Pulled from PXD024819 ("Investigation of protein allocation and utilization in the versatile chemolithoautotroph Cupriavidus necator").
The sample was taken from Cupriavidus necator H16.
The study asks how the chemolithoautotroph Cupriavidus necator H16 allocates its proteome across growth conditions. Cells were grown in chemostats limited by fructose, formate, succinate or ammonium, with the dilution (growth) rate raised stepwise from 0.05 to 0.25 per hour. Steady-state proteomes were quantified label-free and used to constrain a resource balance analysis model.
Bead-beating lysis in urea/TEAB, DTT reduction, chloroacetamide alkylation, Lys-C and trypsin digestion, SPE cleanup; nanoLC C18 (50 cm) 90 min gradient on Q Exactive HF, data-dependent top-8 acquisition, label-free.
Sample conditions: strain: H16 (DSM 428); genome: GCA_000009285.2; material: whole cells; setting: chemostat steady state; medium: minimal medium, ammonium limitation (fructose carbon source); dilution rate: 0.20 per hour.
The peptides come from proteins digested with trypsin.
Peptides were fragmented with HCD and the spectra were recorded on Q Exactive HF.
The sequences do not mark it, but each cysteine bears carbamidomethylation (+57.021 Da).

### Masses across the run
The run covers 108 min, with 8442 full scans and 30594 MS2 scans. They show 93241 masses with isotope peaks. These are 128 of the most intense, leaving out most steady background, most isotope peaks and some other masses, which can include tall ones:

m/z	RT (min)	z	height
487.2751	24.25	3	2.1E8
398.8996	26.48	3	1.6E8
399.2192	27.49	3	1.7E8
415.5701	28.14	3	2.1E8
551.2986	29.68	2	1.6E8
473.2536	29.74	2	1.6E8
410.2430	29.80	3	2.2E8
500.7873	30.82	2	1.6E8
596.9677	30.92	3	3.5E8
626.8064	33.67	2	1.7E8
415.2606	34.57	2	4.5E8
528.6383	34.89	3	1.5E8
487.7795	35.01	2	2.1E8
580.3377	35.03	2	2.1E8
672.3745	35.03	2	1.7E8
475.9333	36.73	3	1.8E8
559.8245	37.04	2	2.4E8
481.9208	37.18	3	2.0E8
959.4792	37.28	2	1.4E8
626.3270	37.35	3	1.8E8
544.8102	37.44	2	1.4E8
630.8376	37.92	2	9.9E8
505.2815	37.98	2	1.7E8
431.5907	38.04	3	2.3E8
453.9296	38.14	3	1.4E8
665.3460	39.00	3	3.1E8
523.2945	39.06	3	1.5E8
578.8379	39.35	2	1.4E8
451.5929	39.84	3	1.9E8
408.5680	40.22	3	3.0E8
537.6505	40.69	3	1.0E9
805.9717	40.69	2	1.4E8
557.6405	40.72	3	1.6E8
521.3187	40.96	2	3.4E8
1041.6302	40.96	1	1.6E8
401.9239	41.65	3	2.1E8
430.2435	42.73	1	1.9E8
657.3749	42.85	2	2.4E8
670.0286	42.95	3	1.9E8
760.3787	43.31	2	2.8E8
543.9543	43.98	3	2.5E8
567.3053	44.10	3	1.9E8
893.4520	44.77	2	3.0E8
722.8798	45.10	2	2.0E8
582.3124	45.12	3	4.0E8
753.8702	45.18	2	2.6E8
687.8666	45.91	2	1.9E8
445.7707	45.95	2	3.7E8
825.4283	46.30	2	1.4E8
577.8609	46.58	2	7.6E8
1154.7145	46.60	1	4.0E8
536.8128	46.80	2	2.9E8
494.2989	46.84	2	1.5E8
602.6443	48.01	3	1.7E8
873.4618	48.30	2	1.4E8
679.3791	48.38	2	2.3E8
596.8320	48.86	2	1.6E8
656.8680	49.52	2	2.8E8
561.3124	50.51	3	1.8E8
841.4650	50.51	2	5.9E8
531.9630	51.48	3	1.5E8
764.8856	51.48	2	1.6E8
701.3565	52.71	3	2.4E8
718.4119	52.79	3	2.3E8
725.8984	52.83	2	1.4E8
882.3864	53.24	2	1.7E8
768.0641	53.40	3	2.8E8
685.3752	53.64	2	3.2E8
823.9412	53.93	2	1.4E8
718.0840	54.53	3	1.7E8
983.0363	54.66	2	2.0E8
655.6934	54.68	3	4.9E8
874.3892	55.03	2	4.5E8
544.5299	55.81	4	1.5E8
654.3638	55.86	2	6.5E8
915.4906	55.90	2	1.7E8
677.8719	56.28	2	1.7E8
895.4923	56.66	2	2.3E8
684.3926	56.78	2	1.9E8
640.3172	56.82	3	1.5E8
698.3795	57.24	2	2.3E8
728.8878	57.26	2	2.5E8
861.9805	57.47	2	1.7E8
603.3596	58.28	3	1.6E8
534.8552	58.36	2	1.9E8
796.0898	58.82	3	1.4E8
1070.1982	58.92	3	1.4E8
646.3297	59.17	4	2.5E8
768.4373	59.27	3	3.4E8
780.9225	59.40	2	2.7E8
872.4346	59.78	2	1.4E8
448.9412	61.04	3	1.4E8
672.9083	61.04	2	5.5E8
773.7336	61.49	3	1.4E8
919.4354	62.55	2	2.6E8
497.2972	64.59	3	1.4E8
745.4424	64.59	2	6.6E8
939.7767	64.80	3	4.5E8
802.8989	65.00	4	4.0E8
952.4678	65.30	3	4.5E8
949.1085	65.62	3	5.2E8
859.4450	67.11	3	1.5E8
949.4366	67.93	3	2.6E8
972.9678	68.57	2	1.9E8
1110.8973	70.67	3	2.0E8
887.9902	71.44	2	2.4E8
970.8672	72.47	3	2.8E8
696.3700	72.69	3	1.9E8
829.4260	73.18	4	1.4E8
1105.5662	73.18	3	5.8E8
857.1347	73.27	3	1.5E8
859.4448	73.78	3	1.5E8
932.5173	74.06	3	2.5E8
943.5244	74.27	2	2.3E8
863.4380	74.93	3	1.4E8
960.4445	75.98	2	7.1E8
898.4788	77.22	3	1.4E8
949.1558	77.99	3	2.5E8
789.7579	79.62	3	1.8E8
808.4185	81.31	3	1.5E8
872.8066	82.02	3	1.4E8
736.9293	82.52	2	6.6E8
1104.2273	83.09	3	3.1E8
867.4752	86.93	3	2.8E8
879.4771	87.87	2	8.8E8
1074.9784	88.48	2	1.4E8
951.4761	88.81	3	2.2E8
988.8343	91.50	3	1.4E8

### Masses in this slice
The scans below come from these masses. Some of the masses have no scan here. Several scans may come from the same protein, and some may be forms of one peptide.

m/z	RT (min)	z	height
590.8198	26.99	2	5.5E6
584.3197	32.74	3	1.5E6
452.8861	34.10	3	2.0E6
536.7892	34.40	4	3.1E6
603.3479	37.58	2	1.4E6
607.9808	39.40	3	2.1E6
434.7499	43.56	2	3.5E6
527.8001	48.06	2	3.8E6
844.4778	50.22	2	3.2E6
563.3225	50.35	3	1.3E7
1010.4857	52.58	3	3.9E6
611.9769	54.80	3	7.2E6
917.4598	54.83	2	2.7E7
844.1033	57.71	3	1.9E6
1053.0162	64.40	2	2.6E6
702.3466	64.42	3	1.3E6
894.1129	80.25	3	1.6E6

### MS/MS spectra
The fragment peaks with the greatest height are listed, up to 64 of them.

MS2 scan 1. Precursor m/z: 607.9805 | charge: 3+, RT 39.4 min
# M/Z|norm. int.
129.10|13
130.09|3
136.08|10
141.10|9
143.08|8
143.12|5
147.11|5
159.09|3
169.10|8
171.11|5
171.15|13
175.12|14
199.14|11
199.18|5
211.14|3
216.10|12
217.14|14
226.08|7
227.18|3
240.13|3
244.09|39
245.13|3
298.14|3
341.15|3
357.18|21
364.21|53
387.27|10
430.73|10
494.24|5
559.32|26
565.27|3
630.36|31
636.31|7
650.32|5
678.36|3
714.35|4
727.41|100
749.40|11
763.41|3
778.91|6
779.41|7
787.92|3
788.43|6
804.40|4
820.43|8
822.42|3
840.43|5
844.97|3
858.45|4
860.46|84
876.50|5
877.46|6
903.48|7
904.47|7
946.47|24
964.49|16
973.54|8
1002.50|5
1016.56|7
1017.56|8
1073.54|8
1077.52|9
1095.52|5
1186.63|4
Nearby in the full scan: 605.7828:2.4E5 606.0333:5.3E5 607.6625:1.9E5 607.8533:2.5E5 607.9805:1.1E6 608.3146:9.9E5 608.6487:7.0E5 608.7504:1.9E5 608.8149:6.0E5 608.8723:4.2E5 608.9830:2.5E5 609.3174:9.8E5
What each peak is: 175.12: y1 +R, 387.27: y3 +LV, 559.32: y5 +GD, 630.36: y6 +A, 727.41: y7 +P, 364.21: y7 2+, 858.45: y8 +M, 1002.50: y10 +GS, 1073.54: y11 +A, 1186.63: y12 +L, 840.43: y16 2+, 143.08: b2 +AA, 636.31: b6, 749.40: b7 +L, 820.43: b8 +A, 877.46: b9 +G, 964.49: b10 +S, 1095.52: b11 +M, 946.47: b10-H2O, 1077.52: b11-H2O, 141.10: int PA-CO, 169.10: int PA, 216.10: int AGS, 244.09: int DQ, 341.15: int PAGD, 357.18: int LDQ, 494.24: int LDQH
Potential peptides:
* AALDQHLAGSMPAGDLVR [very high]
Protein: Uncharacterized protein (H16_A1392, Q0KBU3)

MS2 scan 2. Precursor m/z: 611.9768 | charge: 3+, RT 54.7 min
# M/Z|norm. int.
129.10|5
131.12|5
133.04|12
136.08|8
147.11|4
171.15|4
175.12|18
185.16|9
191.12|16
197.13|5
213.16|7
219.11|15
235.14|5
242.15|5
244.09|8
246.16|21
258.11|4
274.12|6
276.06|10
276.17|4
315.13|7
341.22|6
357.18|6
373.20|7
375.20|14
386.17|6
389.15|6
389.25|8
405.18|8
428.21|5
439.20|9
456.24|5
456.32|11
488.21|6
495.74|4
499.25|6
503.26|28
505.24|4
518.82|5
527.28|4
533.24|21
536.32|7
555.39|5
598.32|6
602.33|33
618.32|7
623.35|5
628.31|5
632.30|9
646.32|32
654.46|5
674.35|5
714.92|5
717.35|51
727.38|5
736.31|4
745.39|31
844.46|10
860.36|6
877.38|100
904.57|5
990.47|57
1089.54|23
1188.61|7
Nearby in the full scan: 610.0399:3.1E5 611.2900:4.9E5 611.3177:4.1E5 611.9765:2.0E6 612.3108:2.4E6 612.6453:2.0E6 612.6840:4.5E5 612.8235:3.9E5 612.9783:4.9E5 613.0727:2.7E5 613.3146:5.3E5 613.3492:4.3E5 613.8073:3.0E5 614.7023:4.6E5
What each peak is: 175.12: y1 +R, 246.16: y2 +A, 375.20: y3 +E, 503.26: y4 +Q, 602.33: y5 +V, 717.35: y6 +D, 877.38: y7 +C, 439.20: y7 2+, 990.47: y8 +L, 495.74: y8 2+, 1089.54: y9 +V, 1188.61: y10 +V, 219.11: b2 +FA, 405.18: b4 +AD, 533.24: b6 +GA, 646.32: b7 +I, 745.39: b8 +V, 844.46: b9 +V, 860.36: y7-NH3, 628.31: b7-H2O, 727.38: b8-H2O, 191.12: a2, 505.24: a6, 618.32: a7, 185.16: int IV-CO, 213.16: int IV, 242.15: int GAI, 244.09: int ADG, 258.11: int QE, 274.12: int LC, 276.06: int CD, 315.13: int AADG, 341.22: int GAIV, 357.18: int VQE, 389.15: int LCD, 428.21: int VQEA, 488.21: int VLCD, 133.04: Imm-C(cam)
Potential peptides:
* FAADGAIVVLCDVQEAR [very high]
Protein: Glucose 1-dehydrogenase (H16_A3164, Q0K6Y2)

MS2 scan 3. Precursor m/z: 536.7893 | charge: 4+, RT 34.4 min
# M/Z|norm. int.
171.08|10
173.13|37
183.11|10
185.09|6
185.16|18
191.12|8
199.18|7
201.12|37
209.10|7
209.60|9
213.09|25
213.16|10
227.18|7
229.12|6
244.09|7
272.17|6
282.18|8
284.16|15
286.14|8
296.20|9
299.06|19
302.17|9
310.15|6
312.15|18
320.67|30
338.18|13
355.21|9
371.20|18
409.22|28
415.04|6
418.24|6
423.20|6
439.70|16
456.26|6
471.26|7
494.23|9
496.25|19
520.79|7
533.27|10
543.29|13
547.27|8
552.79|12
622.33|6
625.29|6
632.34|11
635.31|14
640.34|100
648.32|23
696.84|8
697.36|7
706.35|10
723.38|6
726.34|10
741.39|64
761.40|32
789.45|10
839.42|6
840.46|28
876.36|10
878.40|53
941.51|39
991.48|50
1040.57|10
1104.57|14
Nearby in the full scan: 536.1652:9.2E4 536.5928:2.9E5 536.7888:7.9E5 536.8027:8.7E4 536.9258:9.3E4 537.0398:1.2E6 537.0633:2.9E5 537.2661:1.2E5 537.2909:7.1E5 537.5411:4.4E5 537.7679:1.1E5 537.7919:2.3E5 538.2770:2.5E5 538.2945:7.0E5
What each peak is: 355.21: y3 +HAK, 456.26: y4 +T, 543.29: y5 +S, 640.34: y6 +P, 320.67: y6 2+, 741.39: y7 +T, 371.20: y7 2+, 840.46: y8 +V, 941.51: y9 +T, 471.26: y9 2+, 1040.57: y10 +V, 520.79: y10 2+, 201.12: b2 +VT, 338.18: b3 +H, 409.22: b4 +A, 635.31: b6 +PE, 706.35: b7 +A, 878.40: b9 +GD, 439.70: b9 2+, 991.48: b10 +L, 496.25: b10 2+, 1104.57: b11 +L, 552.79: b11 2+, 622.33: y6-H2O, 723.38: y7-H2O, 183.11: b2-H2O, 173.13: a2, 185.09: int PS, 185.16: int LV-CO, 199.18: int LL-CO, 209.10: int HA, 213.16: int LV, 227.18: int LL, 229.12: int DL, 244.09: int AGD, 284.16: int TVT-H2O, 286.14: int GDL, 302.17: int TVT, 310.15: int THA, 423.20: int PSTH, 494.23: int PSTHA
Potential peptides:
* VTHAPEAGDLLVTVTPSTHAK [very high]
Protein: Isoleucine--tRNA ligase (ileS, Q0K7A0)

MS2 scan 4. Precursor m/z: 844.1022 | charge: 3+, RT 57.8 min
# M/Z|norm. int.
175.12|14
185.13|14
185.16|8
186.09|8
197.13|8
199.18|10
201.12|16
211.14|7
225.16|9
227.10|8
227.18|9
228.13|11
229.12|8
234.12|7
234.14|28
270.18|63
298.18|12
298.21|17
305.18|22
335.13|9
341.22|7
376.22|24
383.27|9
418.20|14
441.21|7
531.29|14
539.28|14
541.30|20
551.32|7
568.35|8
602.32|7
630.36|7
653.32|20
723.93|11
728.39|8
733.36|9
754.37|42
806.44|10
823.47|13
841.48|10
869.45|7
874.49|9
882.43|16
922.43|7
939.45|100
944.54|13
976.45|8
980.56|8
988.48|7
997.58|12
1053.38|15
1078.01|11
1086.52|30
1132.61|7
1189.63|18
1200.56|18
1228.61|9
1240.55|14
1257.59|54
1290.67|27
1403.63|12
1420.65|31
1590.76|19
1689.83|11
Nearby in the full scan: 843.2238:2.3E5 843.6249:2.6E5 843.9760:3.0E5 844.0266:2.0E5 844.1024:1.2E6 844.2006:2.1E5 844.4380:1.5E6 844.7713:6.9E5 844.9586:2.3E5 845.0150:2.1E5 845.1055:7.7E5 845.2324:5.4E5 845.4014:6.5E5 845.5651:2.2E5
What each peak is: 234.14: y2 +SK, 305.18: y3 +A, 376.22: y4 +A, 539.28: y5 +Y, 653.32: y6 +N, 754.37: y7 +T, 882.43: y8 +Q, 939.45: y9 +G, 1086.52: y10 +F, 1200.56: y11 +N, 1257.59: y12 +G, 1420.65: y13 +Y, 1590.76: y15 +GL, 1689.83: y16 +V, 270.18: b3 +GVI, 383.27: b4 +L, 568.35: b6 +NA, 841.48: b9 +SSV, 997.58: b11 +VG, 922.43: y9-NH3, 1240.55: y12-NH3, 1403.63: y13-NH3, 551.32: b6-NH3, 823.47: b9-H2O, 186.09: int NA, 199.18: int IL-CO, 227.18: int IL, 228.13: int LN, 335.13: int YGN, 341.22: int ILN
Potential peptides:
* GVILNASSVVGLYGNFGQTNYAASK [very high]
Protein: Glucose 1-dehydrogenase (H16_A3164, Q0K6Y2)

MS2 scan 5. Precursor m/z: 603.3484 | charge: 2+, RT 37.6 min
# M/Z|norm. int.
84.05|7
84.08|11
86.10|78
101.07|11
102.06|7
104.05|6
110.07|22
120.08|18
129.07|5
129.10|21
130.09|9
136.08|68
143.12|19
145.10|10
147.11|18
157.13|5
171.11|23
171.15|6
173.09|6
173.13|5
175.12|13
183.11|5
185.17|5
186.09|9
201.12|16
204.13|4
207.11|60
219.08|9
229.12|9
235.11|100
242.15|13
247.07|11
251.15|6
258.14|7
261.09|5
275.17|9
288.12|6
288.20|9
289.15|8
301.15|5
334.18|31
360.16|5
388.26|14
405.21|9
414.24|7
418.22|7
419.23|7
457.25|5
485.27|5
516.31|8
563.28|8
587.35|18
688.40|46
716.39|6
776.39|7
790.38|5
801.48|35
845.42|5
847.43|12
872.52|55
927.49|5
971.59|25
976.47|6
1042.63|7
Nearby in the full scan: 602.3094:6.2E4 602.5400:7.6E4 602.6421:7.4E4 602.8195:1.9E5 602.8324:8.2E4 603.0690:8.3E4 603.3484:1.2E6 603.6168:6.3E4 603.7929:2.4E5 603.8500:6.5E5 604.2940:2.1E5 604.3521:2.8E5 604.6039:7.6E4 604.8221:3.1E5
What each peak is: 147.11: y1 +K, 275.17: y2 +Q, 388.26: y3 +L, 516.31: y4 +Q, 587.35: y5 +A, 688.40: y6 +T, 801.48: y7 +L, 872.52: y8 +A, 971.59: y9 +V, 1042.63: y10 +A, 235.11: b2 +YA, 334.18: b3 +V, 405.21: b4 +A, 129.10: y1-H2O, 130.09: y1-NH3, 258.14: y2-NH3, 207.11: a2, 143.12: int AV-CO, 145.10: int TA-CO, 171.11: int AV, 173.09: int TA, 242.15: int QL, 301.15: int TAQ, 414.24: int LTAQ, 84.05: Imm-Q-NH3, 84.08: Imm-K-NH3, 86.10: Imm-L/I, 101.07: Imm-Q, 136.08: Imm-Y
Potential peptides:
* YAVALTAQLQK [very high]
Protein: Isoleucine--tRNA ligase (ileS, Q0K7A0)

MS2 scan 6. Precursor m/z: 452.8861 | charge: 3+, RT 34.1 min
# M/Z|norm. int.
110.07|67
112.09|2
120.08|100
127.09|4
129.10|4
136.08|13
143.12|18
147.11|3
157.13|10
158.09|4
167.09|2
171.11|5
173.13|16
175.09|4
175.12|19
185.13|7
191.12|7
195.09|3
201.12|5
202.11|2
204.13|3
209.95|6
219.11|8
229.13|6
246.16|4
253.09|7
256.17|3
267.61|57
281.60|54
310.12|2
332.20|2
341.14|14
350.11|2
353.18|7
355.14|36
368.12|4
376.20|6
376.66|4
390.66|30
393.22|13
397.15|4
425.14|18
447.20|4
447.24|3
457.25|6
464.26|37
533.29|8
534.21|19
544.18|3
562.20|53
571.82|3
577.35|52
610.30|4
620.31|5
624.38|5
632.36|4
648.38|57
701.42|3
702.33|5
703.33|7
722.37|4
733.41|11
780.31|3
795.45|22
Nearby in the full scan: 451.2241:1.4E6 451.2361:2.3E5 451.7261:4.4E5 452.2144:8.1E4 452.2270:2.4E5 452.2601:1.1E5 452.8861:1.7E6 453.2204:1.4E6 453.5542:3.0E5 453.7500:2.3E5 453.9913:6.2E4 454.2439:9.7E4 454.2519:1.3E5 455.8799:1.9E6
What each peak is: 175.12: y1 +R, 246.16: y2 +A, 393.22: y3 +F, 464.26: y4 +A, 577.35: y5 +L, 648.38: y6 +A, 795.45: y7 +F, 610.30: y11 2+, 253.09: b2 +HD, 368.12: b3 +D, 425.14: b4 +G, 562.20: b5 +H, 281.60: b5 2+, 355.14: b6 2+ +F, 780.31: b7 +A, 390.66: b7 2+, 447.20: b8 2+ +L, 158.09: y1-NH3, 229.13: y2-NH3, 376.20: y3-NH3, 447.24: y4-NH3, 350.11: b3-H2O, 544.18: b5-H2O, 397.15: a4, 534.21: a5, 157.13: int AL-CO, 167.09: int GH-CO, 185.13: int AL, 191.12: int FA-CO, 195.09: int GH, 219.11: int FA, 256.17: int ALA, 310.12: int DGH, 332.20: int FAL, 110.07: Imm-H, 112.09: Imm-R-NH3, 120.08: Imm-F
Potential peptides:
* HDDGHFALAFAR [very high]
Protein: Proline iminopeptidase (pip, Q0JY77)

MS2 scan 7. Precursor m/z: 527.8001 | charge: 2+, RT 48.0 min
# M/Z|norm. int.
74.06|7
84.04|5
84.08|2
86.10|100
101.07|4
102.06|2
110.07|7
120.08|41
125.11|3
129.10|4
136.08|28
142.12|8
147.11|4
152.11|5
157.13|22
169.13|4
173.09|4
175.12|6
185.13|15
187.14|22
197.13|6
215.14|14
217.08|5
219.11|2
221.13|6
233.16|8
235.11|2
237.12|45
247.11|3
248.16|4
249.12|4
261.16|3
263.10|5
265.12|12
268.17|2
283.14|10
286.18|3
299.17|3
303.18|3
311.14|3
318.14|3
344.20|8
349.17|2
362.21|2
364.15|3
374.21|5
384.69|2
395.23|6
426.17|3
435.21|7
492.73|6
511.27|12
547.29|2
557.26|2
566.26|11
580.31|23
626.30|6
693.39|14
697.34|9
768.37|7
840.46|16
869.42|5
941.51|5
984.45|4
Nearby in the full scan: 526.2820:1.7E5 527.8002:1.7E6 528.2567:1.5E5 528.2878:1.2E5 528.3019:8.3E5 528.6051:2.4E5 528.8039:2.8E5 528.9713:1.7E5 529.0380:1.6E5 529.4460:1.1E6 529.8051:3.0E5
What each peak is: 147.11: y1 +K, 248.16: y2 +T, 395.23: y3 +F, 580.31: y5 +GQ, 693.39: y6 +L, 840.46: y7 +F, 941.51: y8 +T, 215.14: b2 +LT, 362.21: b3 +F, 129.10: y1-H2O, 197.13: b2-H2O, 344.20: b3-H2O, 187.14: a2, 221.13: int TF-CO, 233.16: int FL-CO, 249.12: int TF, 261.16: int FL, 299.17: int LGQ, 74.06: Imm-T, 84.04: Imm-Q-NH3, 84.08: Imm-K-NH3, 86.10: Imm-L/I, 101.07: Imm-Q, 120.08: Imm-F
Potential peptides:
* LTFLGQFTK [very high]
Protein: Replicative DNA helicase (dnaB, Q0K9E9)

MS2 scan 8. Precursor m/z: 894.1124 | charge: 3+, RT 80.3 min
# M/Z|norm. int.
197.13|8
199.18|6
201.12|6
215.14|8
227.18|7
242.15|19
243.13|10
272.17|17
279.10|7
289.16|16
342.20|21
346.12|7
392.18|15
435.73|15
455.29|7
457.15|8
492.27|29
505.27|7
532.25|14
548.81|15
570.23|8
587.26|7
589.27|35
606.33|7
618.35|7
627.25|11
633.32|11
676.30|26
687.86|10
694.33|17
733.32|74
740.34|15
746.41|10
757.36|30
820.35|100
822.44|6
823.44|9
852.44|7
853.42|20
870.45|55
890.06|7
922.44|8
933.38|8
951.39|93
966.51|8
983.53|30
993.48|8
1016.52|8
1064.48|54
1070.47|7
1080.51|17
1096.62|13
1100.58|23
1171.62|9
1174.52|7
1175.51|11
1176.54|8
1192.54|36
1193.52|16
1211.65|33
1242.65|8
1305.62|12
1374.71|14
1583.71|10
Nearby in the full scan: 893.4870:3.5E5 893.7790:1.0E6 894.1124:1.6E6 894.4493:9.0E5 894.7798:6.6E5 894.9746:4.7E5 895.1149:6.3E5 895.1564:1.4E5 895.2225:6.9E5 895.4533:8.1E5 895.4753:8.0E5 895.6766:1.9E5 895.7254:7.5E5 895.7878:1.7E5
What each peak is: 289.16: y2 +NR, 532.25: y5 +GGE, 589.27: y6 +G, 676.30: y7 +S, 733.32: y8 +G, 820.35: y9 +S, 951.39: y10 +M, 1064.48: y11 +L, 1192.54: y12 +Q, 1305.62: y13 +L, 1583.71: y15 +DY, 346.12: b3 +QCG, 587.26: b5 +QL, 757.36: b7 +GL, 870.45: b8 +I, 983.53: b9 +I, 1096.62: b10 +I, 1211.65: b11 +D, 1374.71: b12 +Y, 933.38: y10-H2O, 1174.52: y12-H2O, 1175.51: y12-NH3, 457.15: b4-NH3, 570.23: b5-NH3, 627.25: b6-NH3, 740.34: b7-NH3, 852.44: b8-H2O, 853.42: b8-NH3, 966.51: b9-NH3, 199.18: int LI-CO, 227.18: int LI, 242.15: int QL, 279.10: int DY, 342.20: int IID, 392.18: int IDY, 455.29: int IIID, 505.27: int IIDY
Potential peptides:
* QCGQLGLIIIDYLQLMSGSGGGENR via the M+1 peak [very high]
Protein: Replicative DNA helicase (dnaB, Q0K9E9)

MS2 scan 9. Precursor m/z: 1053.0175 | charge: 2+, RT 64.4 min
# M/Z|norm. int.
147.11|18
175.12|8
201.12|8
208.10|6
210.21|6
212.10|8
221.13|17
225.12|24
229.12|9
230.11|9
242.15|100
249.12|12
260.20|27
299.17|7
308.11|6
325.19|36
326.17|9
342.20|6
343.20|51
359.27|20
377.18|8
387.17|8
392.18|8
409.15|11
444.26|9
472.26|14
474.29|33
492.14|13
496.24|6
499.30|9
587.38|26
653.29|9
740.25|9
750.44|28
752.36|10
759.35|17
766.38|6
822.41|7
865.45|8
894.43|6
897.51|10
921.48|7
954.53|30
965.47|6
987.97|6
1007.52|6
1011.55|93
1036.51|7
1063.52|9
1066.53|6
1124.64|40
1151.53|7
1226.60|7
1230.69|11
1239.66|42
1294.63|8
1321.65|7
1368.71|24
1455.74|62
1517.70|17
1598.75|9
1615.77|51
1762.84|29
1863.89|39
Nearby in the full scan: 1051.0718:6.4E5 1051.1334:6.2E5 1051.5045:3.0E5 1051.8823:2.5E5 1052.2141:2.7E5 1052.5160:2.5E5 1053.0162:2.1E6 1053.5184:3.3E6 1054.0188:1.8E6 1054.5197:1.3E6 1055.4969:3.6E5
What each peak is: 147.11: y1 +K, 260.20: y2 +L, 359.27: y3 +V, 474.29: y4 +D, 587.38: y5 +L, 750.44: y6 +Y, 897.51: y7 +F, 954.53: y8 +G, 1011.55: y9 +G, 1124.64: y10 +L, 1239.66: y11 +D, 1368.71: y12 +E, 1455.74: y13 +S, 1615.77: y14 +C, 1762.84: y15 +F, 1863.89: y16 +T, 242.15: b2 +LQ, 343.20: b3 +T, 1598.75: y14-NH3, 225.12: b2-NH3, 325.19: b3-H2O, 326.17: b3-NH3, 472.26: b4-H2O, 201.12: int DL-CO, 212.10: int QT-H2O, 221.13: int TF-CO, 229.12: int DL, 230.11: int QT, 249.12: int TF, 308.11: int FC, 377.18: int QTF, 392.18: int YLD, 409.15: int TFC, 492.14: int CSED
Potential peptides:
* LQTFCSEDLGGFYLDVLK [very high]
Protein: Isoleucine--tRNA ligase (ileS, Q0K7A0)

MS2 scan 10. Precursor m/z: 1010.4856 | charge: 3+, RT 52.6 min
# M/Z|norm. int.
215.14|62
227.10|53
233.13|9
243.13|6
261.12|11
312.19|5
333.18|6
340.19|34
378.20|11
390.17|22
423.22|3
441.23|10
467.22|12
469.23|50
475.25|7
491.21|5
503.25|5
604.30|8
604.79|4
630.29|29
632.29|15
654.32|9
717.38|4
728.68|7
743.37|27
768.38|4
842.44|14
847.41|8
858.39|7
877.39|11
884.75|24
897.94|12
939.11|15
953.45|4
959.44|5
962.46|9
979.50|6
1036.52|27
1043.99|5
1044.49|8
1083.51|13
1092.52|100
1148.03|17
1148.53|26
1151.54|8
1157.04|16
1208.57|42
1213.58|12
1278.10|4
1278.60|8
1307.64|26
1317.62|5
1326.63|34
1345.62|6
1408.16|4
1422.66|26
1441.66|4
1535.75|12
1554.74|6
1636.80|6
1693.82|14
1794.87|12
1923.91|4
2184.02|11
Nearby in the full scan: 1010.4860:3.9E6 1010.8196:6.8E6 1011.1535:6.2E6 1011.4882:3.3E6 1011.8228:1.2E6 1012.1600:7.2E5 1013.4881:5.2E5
What each peak is: 467.22: y3 +YER, 630.29: y4 +Y, 743.37: y5 +I, 842.44: y6 +V, 979.50: y7 +H, 1036.52: y8 +G, 1151.54: y9 +D, 1208.57: y10 +G, 604.79: y10 2+, 1307.64: y11 +V, 654.32: y11 2+, 1422.66: y12 +D, 1535.75: y13 +L, 768.38: y13 2+, 1636.80: y14 +T, 1693.82: y15 +G, 847.41: y15 2+, 1794.87: y16 +T, 897.94: y16 2+, 1923.91: y17 +E, 962.46: y17 2+, 1043.99: y18 2+ +Y, 2184.02: y19 +P, 1092.52: y19 2+, 1157.04: y20 2+ +E, 1213.58: y21 2+ +I, 1278.10: y22 2+ +E, 1326.63: y23 2+ +P, 884.75: y23 3+, 1408.16: y24 2+ +Y, 939.11: y24 3+, 215.14: b2 +TL, 378.20: b3 +Y, 475.25: b4 +P, 604.30: b5 +E, 717.38: b6 +I, 953.45: y17-H2O 2+, 1083.51: y19-H2O 2+, 1148.03: y20-H2O 2+, 1148.53: y20-NH3 2+, 1317.62: y23-H2O 2+, 227.10: int PE, 233.13: int YP-CO, 243.13: int EI, 261.12: int YP, 340.19: int PEI, 390.17: int YPE, 469.23: int PEIE, 491.21: int PYET, 503.25: int LYPE, 1044.49: y18 2+ isotope, 1278.60: y22 2+ isotope
Potential peptides:
* TLYPEIEPYETGTLDVGDGHVIYYER [very high]
Protein: Proline iminopeptidase (pip, Q0JY77)

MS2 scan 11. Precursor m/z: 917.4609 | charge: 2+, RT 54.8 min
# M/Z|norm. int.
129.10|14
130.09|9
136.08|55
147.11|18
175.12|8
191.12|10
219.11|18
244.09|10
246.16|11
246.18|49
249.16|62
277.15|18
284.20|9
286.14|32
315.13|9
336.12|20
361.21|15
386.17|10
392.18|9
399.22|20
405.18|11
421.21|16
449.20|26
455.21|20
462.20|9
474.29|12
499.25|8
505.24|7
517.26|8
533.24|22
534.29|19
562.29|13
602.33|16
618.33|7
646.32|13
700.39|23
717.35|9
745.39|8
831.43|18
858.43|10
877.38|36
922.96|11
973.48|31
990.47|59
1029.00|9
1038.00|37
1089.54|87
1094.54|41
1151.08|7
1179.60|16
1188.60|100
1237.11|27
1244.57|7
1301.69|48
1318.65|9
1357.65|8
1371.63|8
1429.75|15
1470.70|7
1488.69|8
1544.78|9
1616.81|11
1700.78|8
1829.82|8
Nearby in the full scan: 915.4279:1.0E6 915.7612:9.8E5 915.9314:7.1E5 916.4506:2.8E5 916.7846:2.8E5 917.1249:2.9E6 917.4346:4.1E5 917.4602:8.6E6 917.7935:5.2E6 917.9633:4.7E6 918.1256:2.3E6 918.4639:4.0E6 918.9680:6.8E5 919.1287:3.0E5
The same neutral mass as scan 2, in a different charge state and at about the same time. The peaks in common include scan 2's y1, y2, y5, y6, y7, y8, y9 and y10.
What each peak is: 175.12: y1 +R, 246.16: y2 +A, 602.33: y5 +VQE, 717.35: y6 +D, 877.38: y7 +C, 990.47: y8 +L, 1089.54: y9 +V, 1188.60: y10 +V, 1301.69: y11 +I, 1429.75: y13 +GA, 1544.78: y14 +D, 219.11: b2 +FA, 405.18: b4 +AD, 462.20: b5 +G, 533.24: b6 +A, 646.32: b7 +I, 745.39: b8 +V, 191.12: a2, 505.24: a6, 618.33: a7, 244.09: int ADG, 284.20: int AIV, 315.13: int AADG
Potential peptides:
* FAADGAIVVLCDVQEAR [very high]
Protein: Glucose 1-dehydrogenase (H16_A3164, Q0K6Y2)

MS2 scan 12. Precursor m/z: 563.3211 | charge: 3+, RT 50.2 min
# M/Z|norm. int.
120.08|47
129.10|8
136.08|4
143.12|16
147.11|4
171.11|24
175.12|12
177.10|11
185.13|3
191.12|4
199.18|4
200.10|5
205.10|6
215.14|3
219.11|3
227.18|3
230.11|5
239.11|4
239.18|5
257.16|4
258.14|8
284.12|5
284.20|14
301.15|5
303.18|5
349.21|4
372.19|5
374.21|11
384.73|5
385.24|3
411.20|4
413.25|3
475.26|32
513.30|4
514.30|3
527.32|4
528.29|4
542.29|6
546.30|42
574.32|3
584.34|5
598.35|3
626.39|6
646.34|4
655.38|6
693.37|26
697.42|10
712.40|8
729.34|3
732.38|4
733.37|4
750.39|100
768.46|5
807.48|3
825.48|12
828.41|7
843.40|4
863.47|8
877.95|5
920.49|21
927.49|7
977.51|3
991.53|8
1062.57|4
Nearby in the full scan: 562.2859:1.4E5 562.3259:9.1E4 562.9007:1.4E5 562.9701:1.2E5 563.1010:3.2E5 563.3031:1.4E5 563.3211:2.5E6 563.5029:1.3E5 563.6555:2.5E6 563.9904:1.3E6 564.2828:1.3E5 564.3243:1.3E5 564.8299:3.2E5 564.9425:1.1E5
What each peak is: 175.12: y1 +R, 303.18: y2 +Q, 374.21: y3 +A, 475.26: y4 +T, 546.30: y5 +A, 693.37: y6 +F, 750.39: y7 +G, 863.47: y8 +I, 920.49: y9 +G, 991.53: y10 +A, 1062.57: y11 +A, 646.34: y14 2+ +TGA, 171.11: b2 +VA, 284.20: b3 +I, 626.39: b7, 697.42: b8 +A, 768.46: b9 +A, 825.48: b10 +G, 528.29: y5-H2O, 732.38: y7-H2O, 733.37: y7-NH3, 807.48: b10-H2O, 143.12: a2, 177.10: int GF-CO, 185.13: int AI, 191.12: int FA-CO, 199.18: int II-CO, 200.10: int AQ, 205.10: int GF, 215.14: int IT, 219.11: int FA, 227.18: int II, 230.11: int TGA, 301.15: int TAQ, 372.19: int ATAQ, 385.24: int IITG, 120.08: Imm-F
Potential peptides:
* VAIITGAAAGIGFATAQR [very high]
Protein: Glucose 1-dehydrogenase (H16_A3164, Q0K6Y2)

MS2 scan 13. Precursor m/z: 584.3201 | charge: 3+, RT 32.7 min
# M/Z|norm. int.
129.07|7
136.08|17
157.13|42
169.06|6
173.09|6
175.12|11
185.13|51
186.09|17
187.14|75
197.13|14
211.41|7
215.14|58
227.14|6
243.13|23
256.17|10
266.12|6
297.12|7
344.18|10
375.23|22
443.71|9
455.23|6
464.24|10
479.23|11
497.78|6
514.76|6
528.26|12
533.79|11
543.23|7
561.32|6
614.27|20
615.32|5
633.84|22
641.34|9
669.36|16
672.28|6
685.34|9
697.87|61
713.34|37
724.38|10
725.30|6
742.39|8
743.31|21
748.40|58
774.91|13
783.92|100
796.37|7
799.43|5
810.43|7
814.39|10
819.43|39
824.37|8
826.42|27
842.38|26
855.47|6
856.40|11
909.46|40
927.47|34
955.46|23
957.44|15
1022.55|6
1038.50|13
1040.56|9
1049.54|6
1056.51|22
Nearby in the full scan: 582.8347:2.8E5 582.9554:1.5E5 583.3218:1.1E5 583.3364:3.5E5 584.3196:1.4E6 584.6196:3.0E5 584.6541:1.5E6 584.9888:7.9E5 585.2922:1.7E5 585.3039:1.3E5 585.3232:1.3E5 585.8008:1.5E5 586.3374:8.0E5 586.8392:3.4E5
What each peak is: 175.12: y1 +R, 375.23: y3 +VT, 533.79: y9 2+, 633.84: y11 2+ +TV, 669.36: y12 2+ +A, 697.87: y13 2+ +G, 748.40: y14 2+ +T, 783.92: y15 2+ +A, 819.43: y16 2+ +A, 185.13: b2 +LA, 256.17: b3 +A, 1049.54: y9-NH3, 774.91: y15-H2O 2+, 810.43: y16-H2O 2+, 157.13: a2, 129.07: int GA, 173.09: int AT, 136.08: Imm-Y
Potential peptides:
* LAATGATVSAYRVDVTR [very high]
Protein: Glucose 1-dehydrogenase (H16_A3164, Q0K6Y2)

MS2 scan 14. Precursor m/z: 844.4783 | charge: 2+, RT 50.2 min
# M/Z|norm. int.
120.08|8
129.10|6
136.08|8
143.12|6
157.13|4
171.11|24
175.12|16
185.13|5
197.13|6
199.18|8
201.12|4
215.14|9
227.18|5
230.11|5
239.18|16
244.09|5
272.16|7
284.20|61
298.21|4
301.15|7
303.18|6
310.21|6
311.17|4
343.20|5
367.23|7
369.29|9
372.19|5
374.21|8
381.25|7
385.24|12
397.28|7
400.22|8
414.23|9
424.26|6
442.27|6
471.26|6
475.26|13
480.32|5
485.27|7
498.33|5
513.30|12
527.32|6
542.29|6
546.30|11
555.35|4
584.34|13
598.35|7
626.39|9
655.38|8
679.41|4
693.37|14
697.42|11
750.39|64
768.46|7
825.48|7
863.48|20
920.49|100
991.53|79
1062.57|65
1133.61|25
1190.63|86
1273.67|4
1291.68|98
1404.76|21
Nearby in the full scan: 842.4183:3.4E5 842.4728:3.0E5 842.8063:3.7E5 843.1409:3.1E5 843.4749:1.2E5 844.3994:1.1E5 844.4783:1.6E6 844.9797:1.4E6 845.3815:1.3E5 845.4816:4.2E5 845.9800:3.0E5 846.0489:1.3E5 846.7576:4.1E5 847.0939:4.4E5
Same neutral mass as scan 12, in a different charge state and at about the same time. Recurring here: that scan's y4, y5, y6, y7, y8, y9, y10 and y11.
What each peak is: 175.12: y1 +R, 303.18: y2 +Q, 374.21: y3 +A, 475.26: y4 +T, 546.30: y5 +A, 693.37: y6 +F, 750.39: y7 +G, 863.48: y8 +I, 920.49: y9 +G, 991.53: y10 +A, 1062.57: y11 +A, 1133.61: y12 +A, 1190.63: y13 +G, 1291.68: y14 +T, 1404.76: y15 +I, 171.11: b2 +VA, 284.20: b3 +I, 397.28: b4 +I, 498.33: b5 +T, 555.35: b6 +G, 626.39: b7 +A, 697.42: b8 +A, 768.46: b9 +A, 825.48: b10 +G, 1273.67: y14-H2O, 480.32: b5-H2O, 679.41: b8-H2O, 143.12: a2, 369.29: a4, 157.13: int AI-CO, 185.13: int AI, 197.13: int IT-H2O, 199.18: int II-CO, 215.14: int IT, 227.18: int II, 230.11: int TGA, 272.16: int ITG, 298.21: int AII, 301.15: int TAQ, 343.20: int ITGA, 372.19: int ATAQ, 385.24: int IITG, 120.08: Imm-F
Potential peptides:
* VAIITGAAAGIGFATAQR [very high]
Protein: Glucose 1-dehydrogenase (H16_A3164, Q0K6Y2)

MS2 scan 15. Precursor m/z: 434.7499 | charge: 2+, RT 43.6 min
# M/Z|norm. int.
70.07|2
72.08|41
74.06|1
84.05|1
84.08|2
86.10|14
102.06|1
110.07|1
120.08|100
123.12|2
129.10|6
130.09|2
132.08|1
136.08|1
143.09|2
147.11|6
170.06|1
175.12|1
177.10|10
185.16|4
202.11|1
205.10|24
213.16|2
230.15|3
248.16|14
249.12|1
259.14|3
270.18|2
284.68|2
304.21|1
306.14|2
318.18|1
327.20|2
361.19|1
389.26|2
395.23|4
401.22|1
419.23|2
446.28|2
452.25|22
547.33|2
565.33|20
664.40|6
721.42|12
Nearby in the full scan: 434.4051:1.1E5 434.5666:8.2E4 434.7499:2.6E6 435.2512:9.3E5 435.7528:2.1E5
What each peak is: 147.11: y1 +K, 248.16: y2 +T, 395.23: y3 +F, 452.25: y4 +G, 565.33: y5 +I, 664.40: y6 +V, 721.42: y7 +G, 205.10: b2 +FG, 129.10: y1-H2O, 130.09: y1-NH3, 230.15: y2-H2O, 547.33: y5-H2O, 177.10: a2, 185.16: int VI-CO, 213.16: int VI, 249.12: int FT, 270.18: int GVI, 306.14: int GFT, 318.18: int IGF, 327.20: int GVIG, 419.23: int IGFT, 72.08: Imm-V, 74.06: Imm-T, 84.08: Imm-K-NH3, 86.10: Imm-L/I, 120.08: Imm-F
Potential peptides:
* FGVIGFTK [very high]
Protein: Glucose 1-dehydrogenase (H16_A3164, Q0K6Y2)

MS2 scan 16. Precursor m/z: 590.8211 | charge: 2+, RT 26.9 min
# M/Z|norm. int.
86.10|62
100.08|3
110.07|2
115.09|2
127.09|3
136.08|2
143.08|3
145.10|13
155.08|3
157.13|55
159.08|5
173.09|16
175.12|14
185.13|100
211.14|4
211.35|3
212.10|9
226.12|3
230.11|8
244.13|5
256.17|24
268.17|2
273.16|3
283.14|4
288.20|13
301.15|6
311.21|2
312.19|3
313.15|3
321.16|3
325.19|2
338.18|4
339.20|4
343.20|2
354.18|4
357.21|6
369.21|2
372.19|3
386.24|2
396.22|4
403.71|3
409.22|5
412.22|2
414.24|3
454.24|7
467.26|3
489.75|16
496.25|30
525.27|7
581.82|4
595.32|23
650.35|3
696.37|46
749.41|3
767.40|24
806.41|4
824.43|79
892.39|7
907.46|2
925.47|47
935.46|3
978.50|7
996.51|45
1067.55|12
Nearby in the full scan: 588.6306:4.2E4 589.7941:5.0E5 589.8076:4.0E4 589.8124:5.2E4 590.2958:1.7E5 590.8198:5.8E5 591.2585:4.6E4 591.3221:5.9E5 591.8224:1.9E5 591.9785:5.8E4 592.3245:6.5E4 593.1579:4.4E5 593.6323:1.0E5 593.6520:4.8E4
Relative to scan 13, this peptide measures about 570.31 Da lighter. Recurring here: that scan's b2, b3 and y1.
What each peak is: 175.12: y1 +R, 338.18: y2 +Y, 409.22: y3 +A, 496.25: y4 +S, 595.32: y5 +V, 696.37: y6 +T, 767.40: y7 +A, 824.43: y8 +G, 925.47: y9 +T, 996.51: y10 +A, 1067.55: y11 +A, 185.13: b2 +LA, 256.17: b3 +A, 357.21: b4 +T, 414.24: b5 +G, 321.16: y2-NH3, 806.41: y8-H2O, 403.71: y8-H2O 2+, 907.46: y9-H2O, 454.24: y9-H2O 2+, 978.50: y10-H2O, 489.75: y10-H2O 2+, 525.27: y11-H2O 2+, 339.20: b4-H2O, 396.22: b5-H2O, 467.26: b6-H2O, 157.13: a2, 386.24: a5, 581.82: parent-H2O 2+, 115.09: int AA-CO, 143.08: int AA, 145.10: int AT-CO, 155.08: int AT-H2O, 159.08: int TG, 173.09: int AT, 212.10: int ATG-H2O, 226.12: int AAT-H2O, 230.11: int ATG, 244.13: int AAT, 301.15: int AATG, 86.10: Imm-L/I, 136.08: Imm-Y
Potential peptides:
* LAATGATVSAYR [very high]
Protein: Glucose 1-dehydrogenase (H16_A3164, Q0K6Y2)

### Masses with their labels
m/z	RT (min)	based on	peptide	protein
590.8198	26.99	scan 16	LAATGATVSAYR	Glucose 1-dehydrogenase (Q0K6Y2)
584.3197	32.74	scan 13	LAATGATVSAYRVDVTR	Glucose 1-dehydrogenase (Q0K6Y2)
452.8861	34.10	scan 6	HDDGHFALAFAR	pip
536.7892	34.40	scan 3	VTHAPEAGDLLVTVTPSTHAK	ileS
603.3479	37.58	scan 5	YAVALTAQLQK	ileS
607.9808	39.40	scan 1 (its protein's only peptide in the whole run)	AALDQHLAGSMPAGDLVR	Uncharacterized protein (Q0KBU3) (rests on one peptide)
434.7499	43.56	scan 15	FGVIGFTK	Glucose 1-dehydrogenase (Q0K6Y2)
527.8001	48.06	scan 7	LTFLGQFTK	dnaB
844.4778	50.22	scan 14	VAIITGAAAGIGFATAQR	Glucose 1-dehydrogenase (Q0K6Y2)
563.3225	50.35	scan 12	VAIITGAAAGIGFATAQR	Glucose 1-dehydrogenase (Q0K6Y2)
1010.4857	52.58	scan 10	TLYPEIEPYETGTLDVGDGHVIYYER	pip
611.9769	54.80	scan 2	FAADGAIVVLCDVQEAR	Glucose 1-dehydrogenase (Q0K6Y2)
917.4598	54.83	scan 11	FAADGAIVVLCDVQEAR	Glucose 1-dehydrogenase (Q0K6Y2)
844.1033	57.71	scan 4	GVILNASSVVGLYGNFGQTNYAASK	Glucose 1-dehydrogenase (Q0K6Y2)
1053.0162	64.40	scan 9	LQTFCSEDLGGFYLDVLK	ileS
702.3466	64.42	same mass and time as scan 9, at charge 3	LQTFCSEDLGGFYLDVLK	ileS
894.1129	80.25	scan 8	QCGQLGLIIIDYLQLMSGSGGGENR via the M+1 peak	dnaB

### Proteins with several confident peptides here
- Scans 2, 4, 11, 12, 13, 14, 15 and 16: 6 peptides of Glucose 1-dehydrogenase (H16_A3164, Q0K6Y2). These scans cover residues 7-41, 49-65 and 134-166 of its 246 residues.
- Scans 3, 5 and 9: 3 peptides of Isoleucine--tRNA ligase (ileS, Q0K7A0). These scans cover residues 722-732, 750-767 and 906-926 of its 964 residues.
- Scans 6 and 10: 2 peptides of Proline iminopeptidase (pip, Q0JY77). These scans cover residues 6-31 and 220-231 of its 318 residues.
- Scans 7 and 8: 2 peptides of Replicative DNA helicase (dnaB, Q0K9E9). These scans cover residues 322-346 and 440-448 of its 463 residues.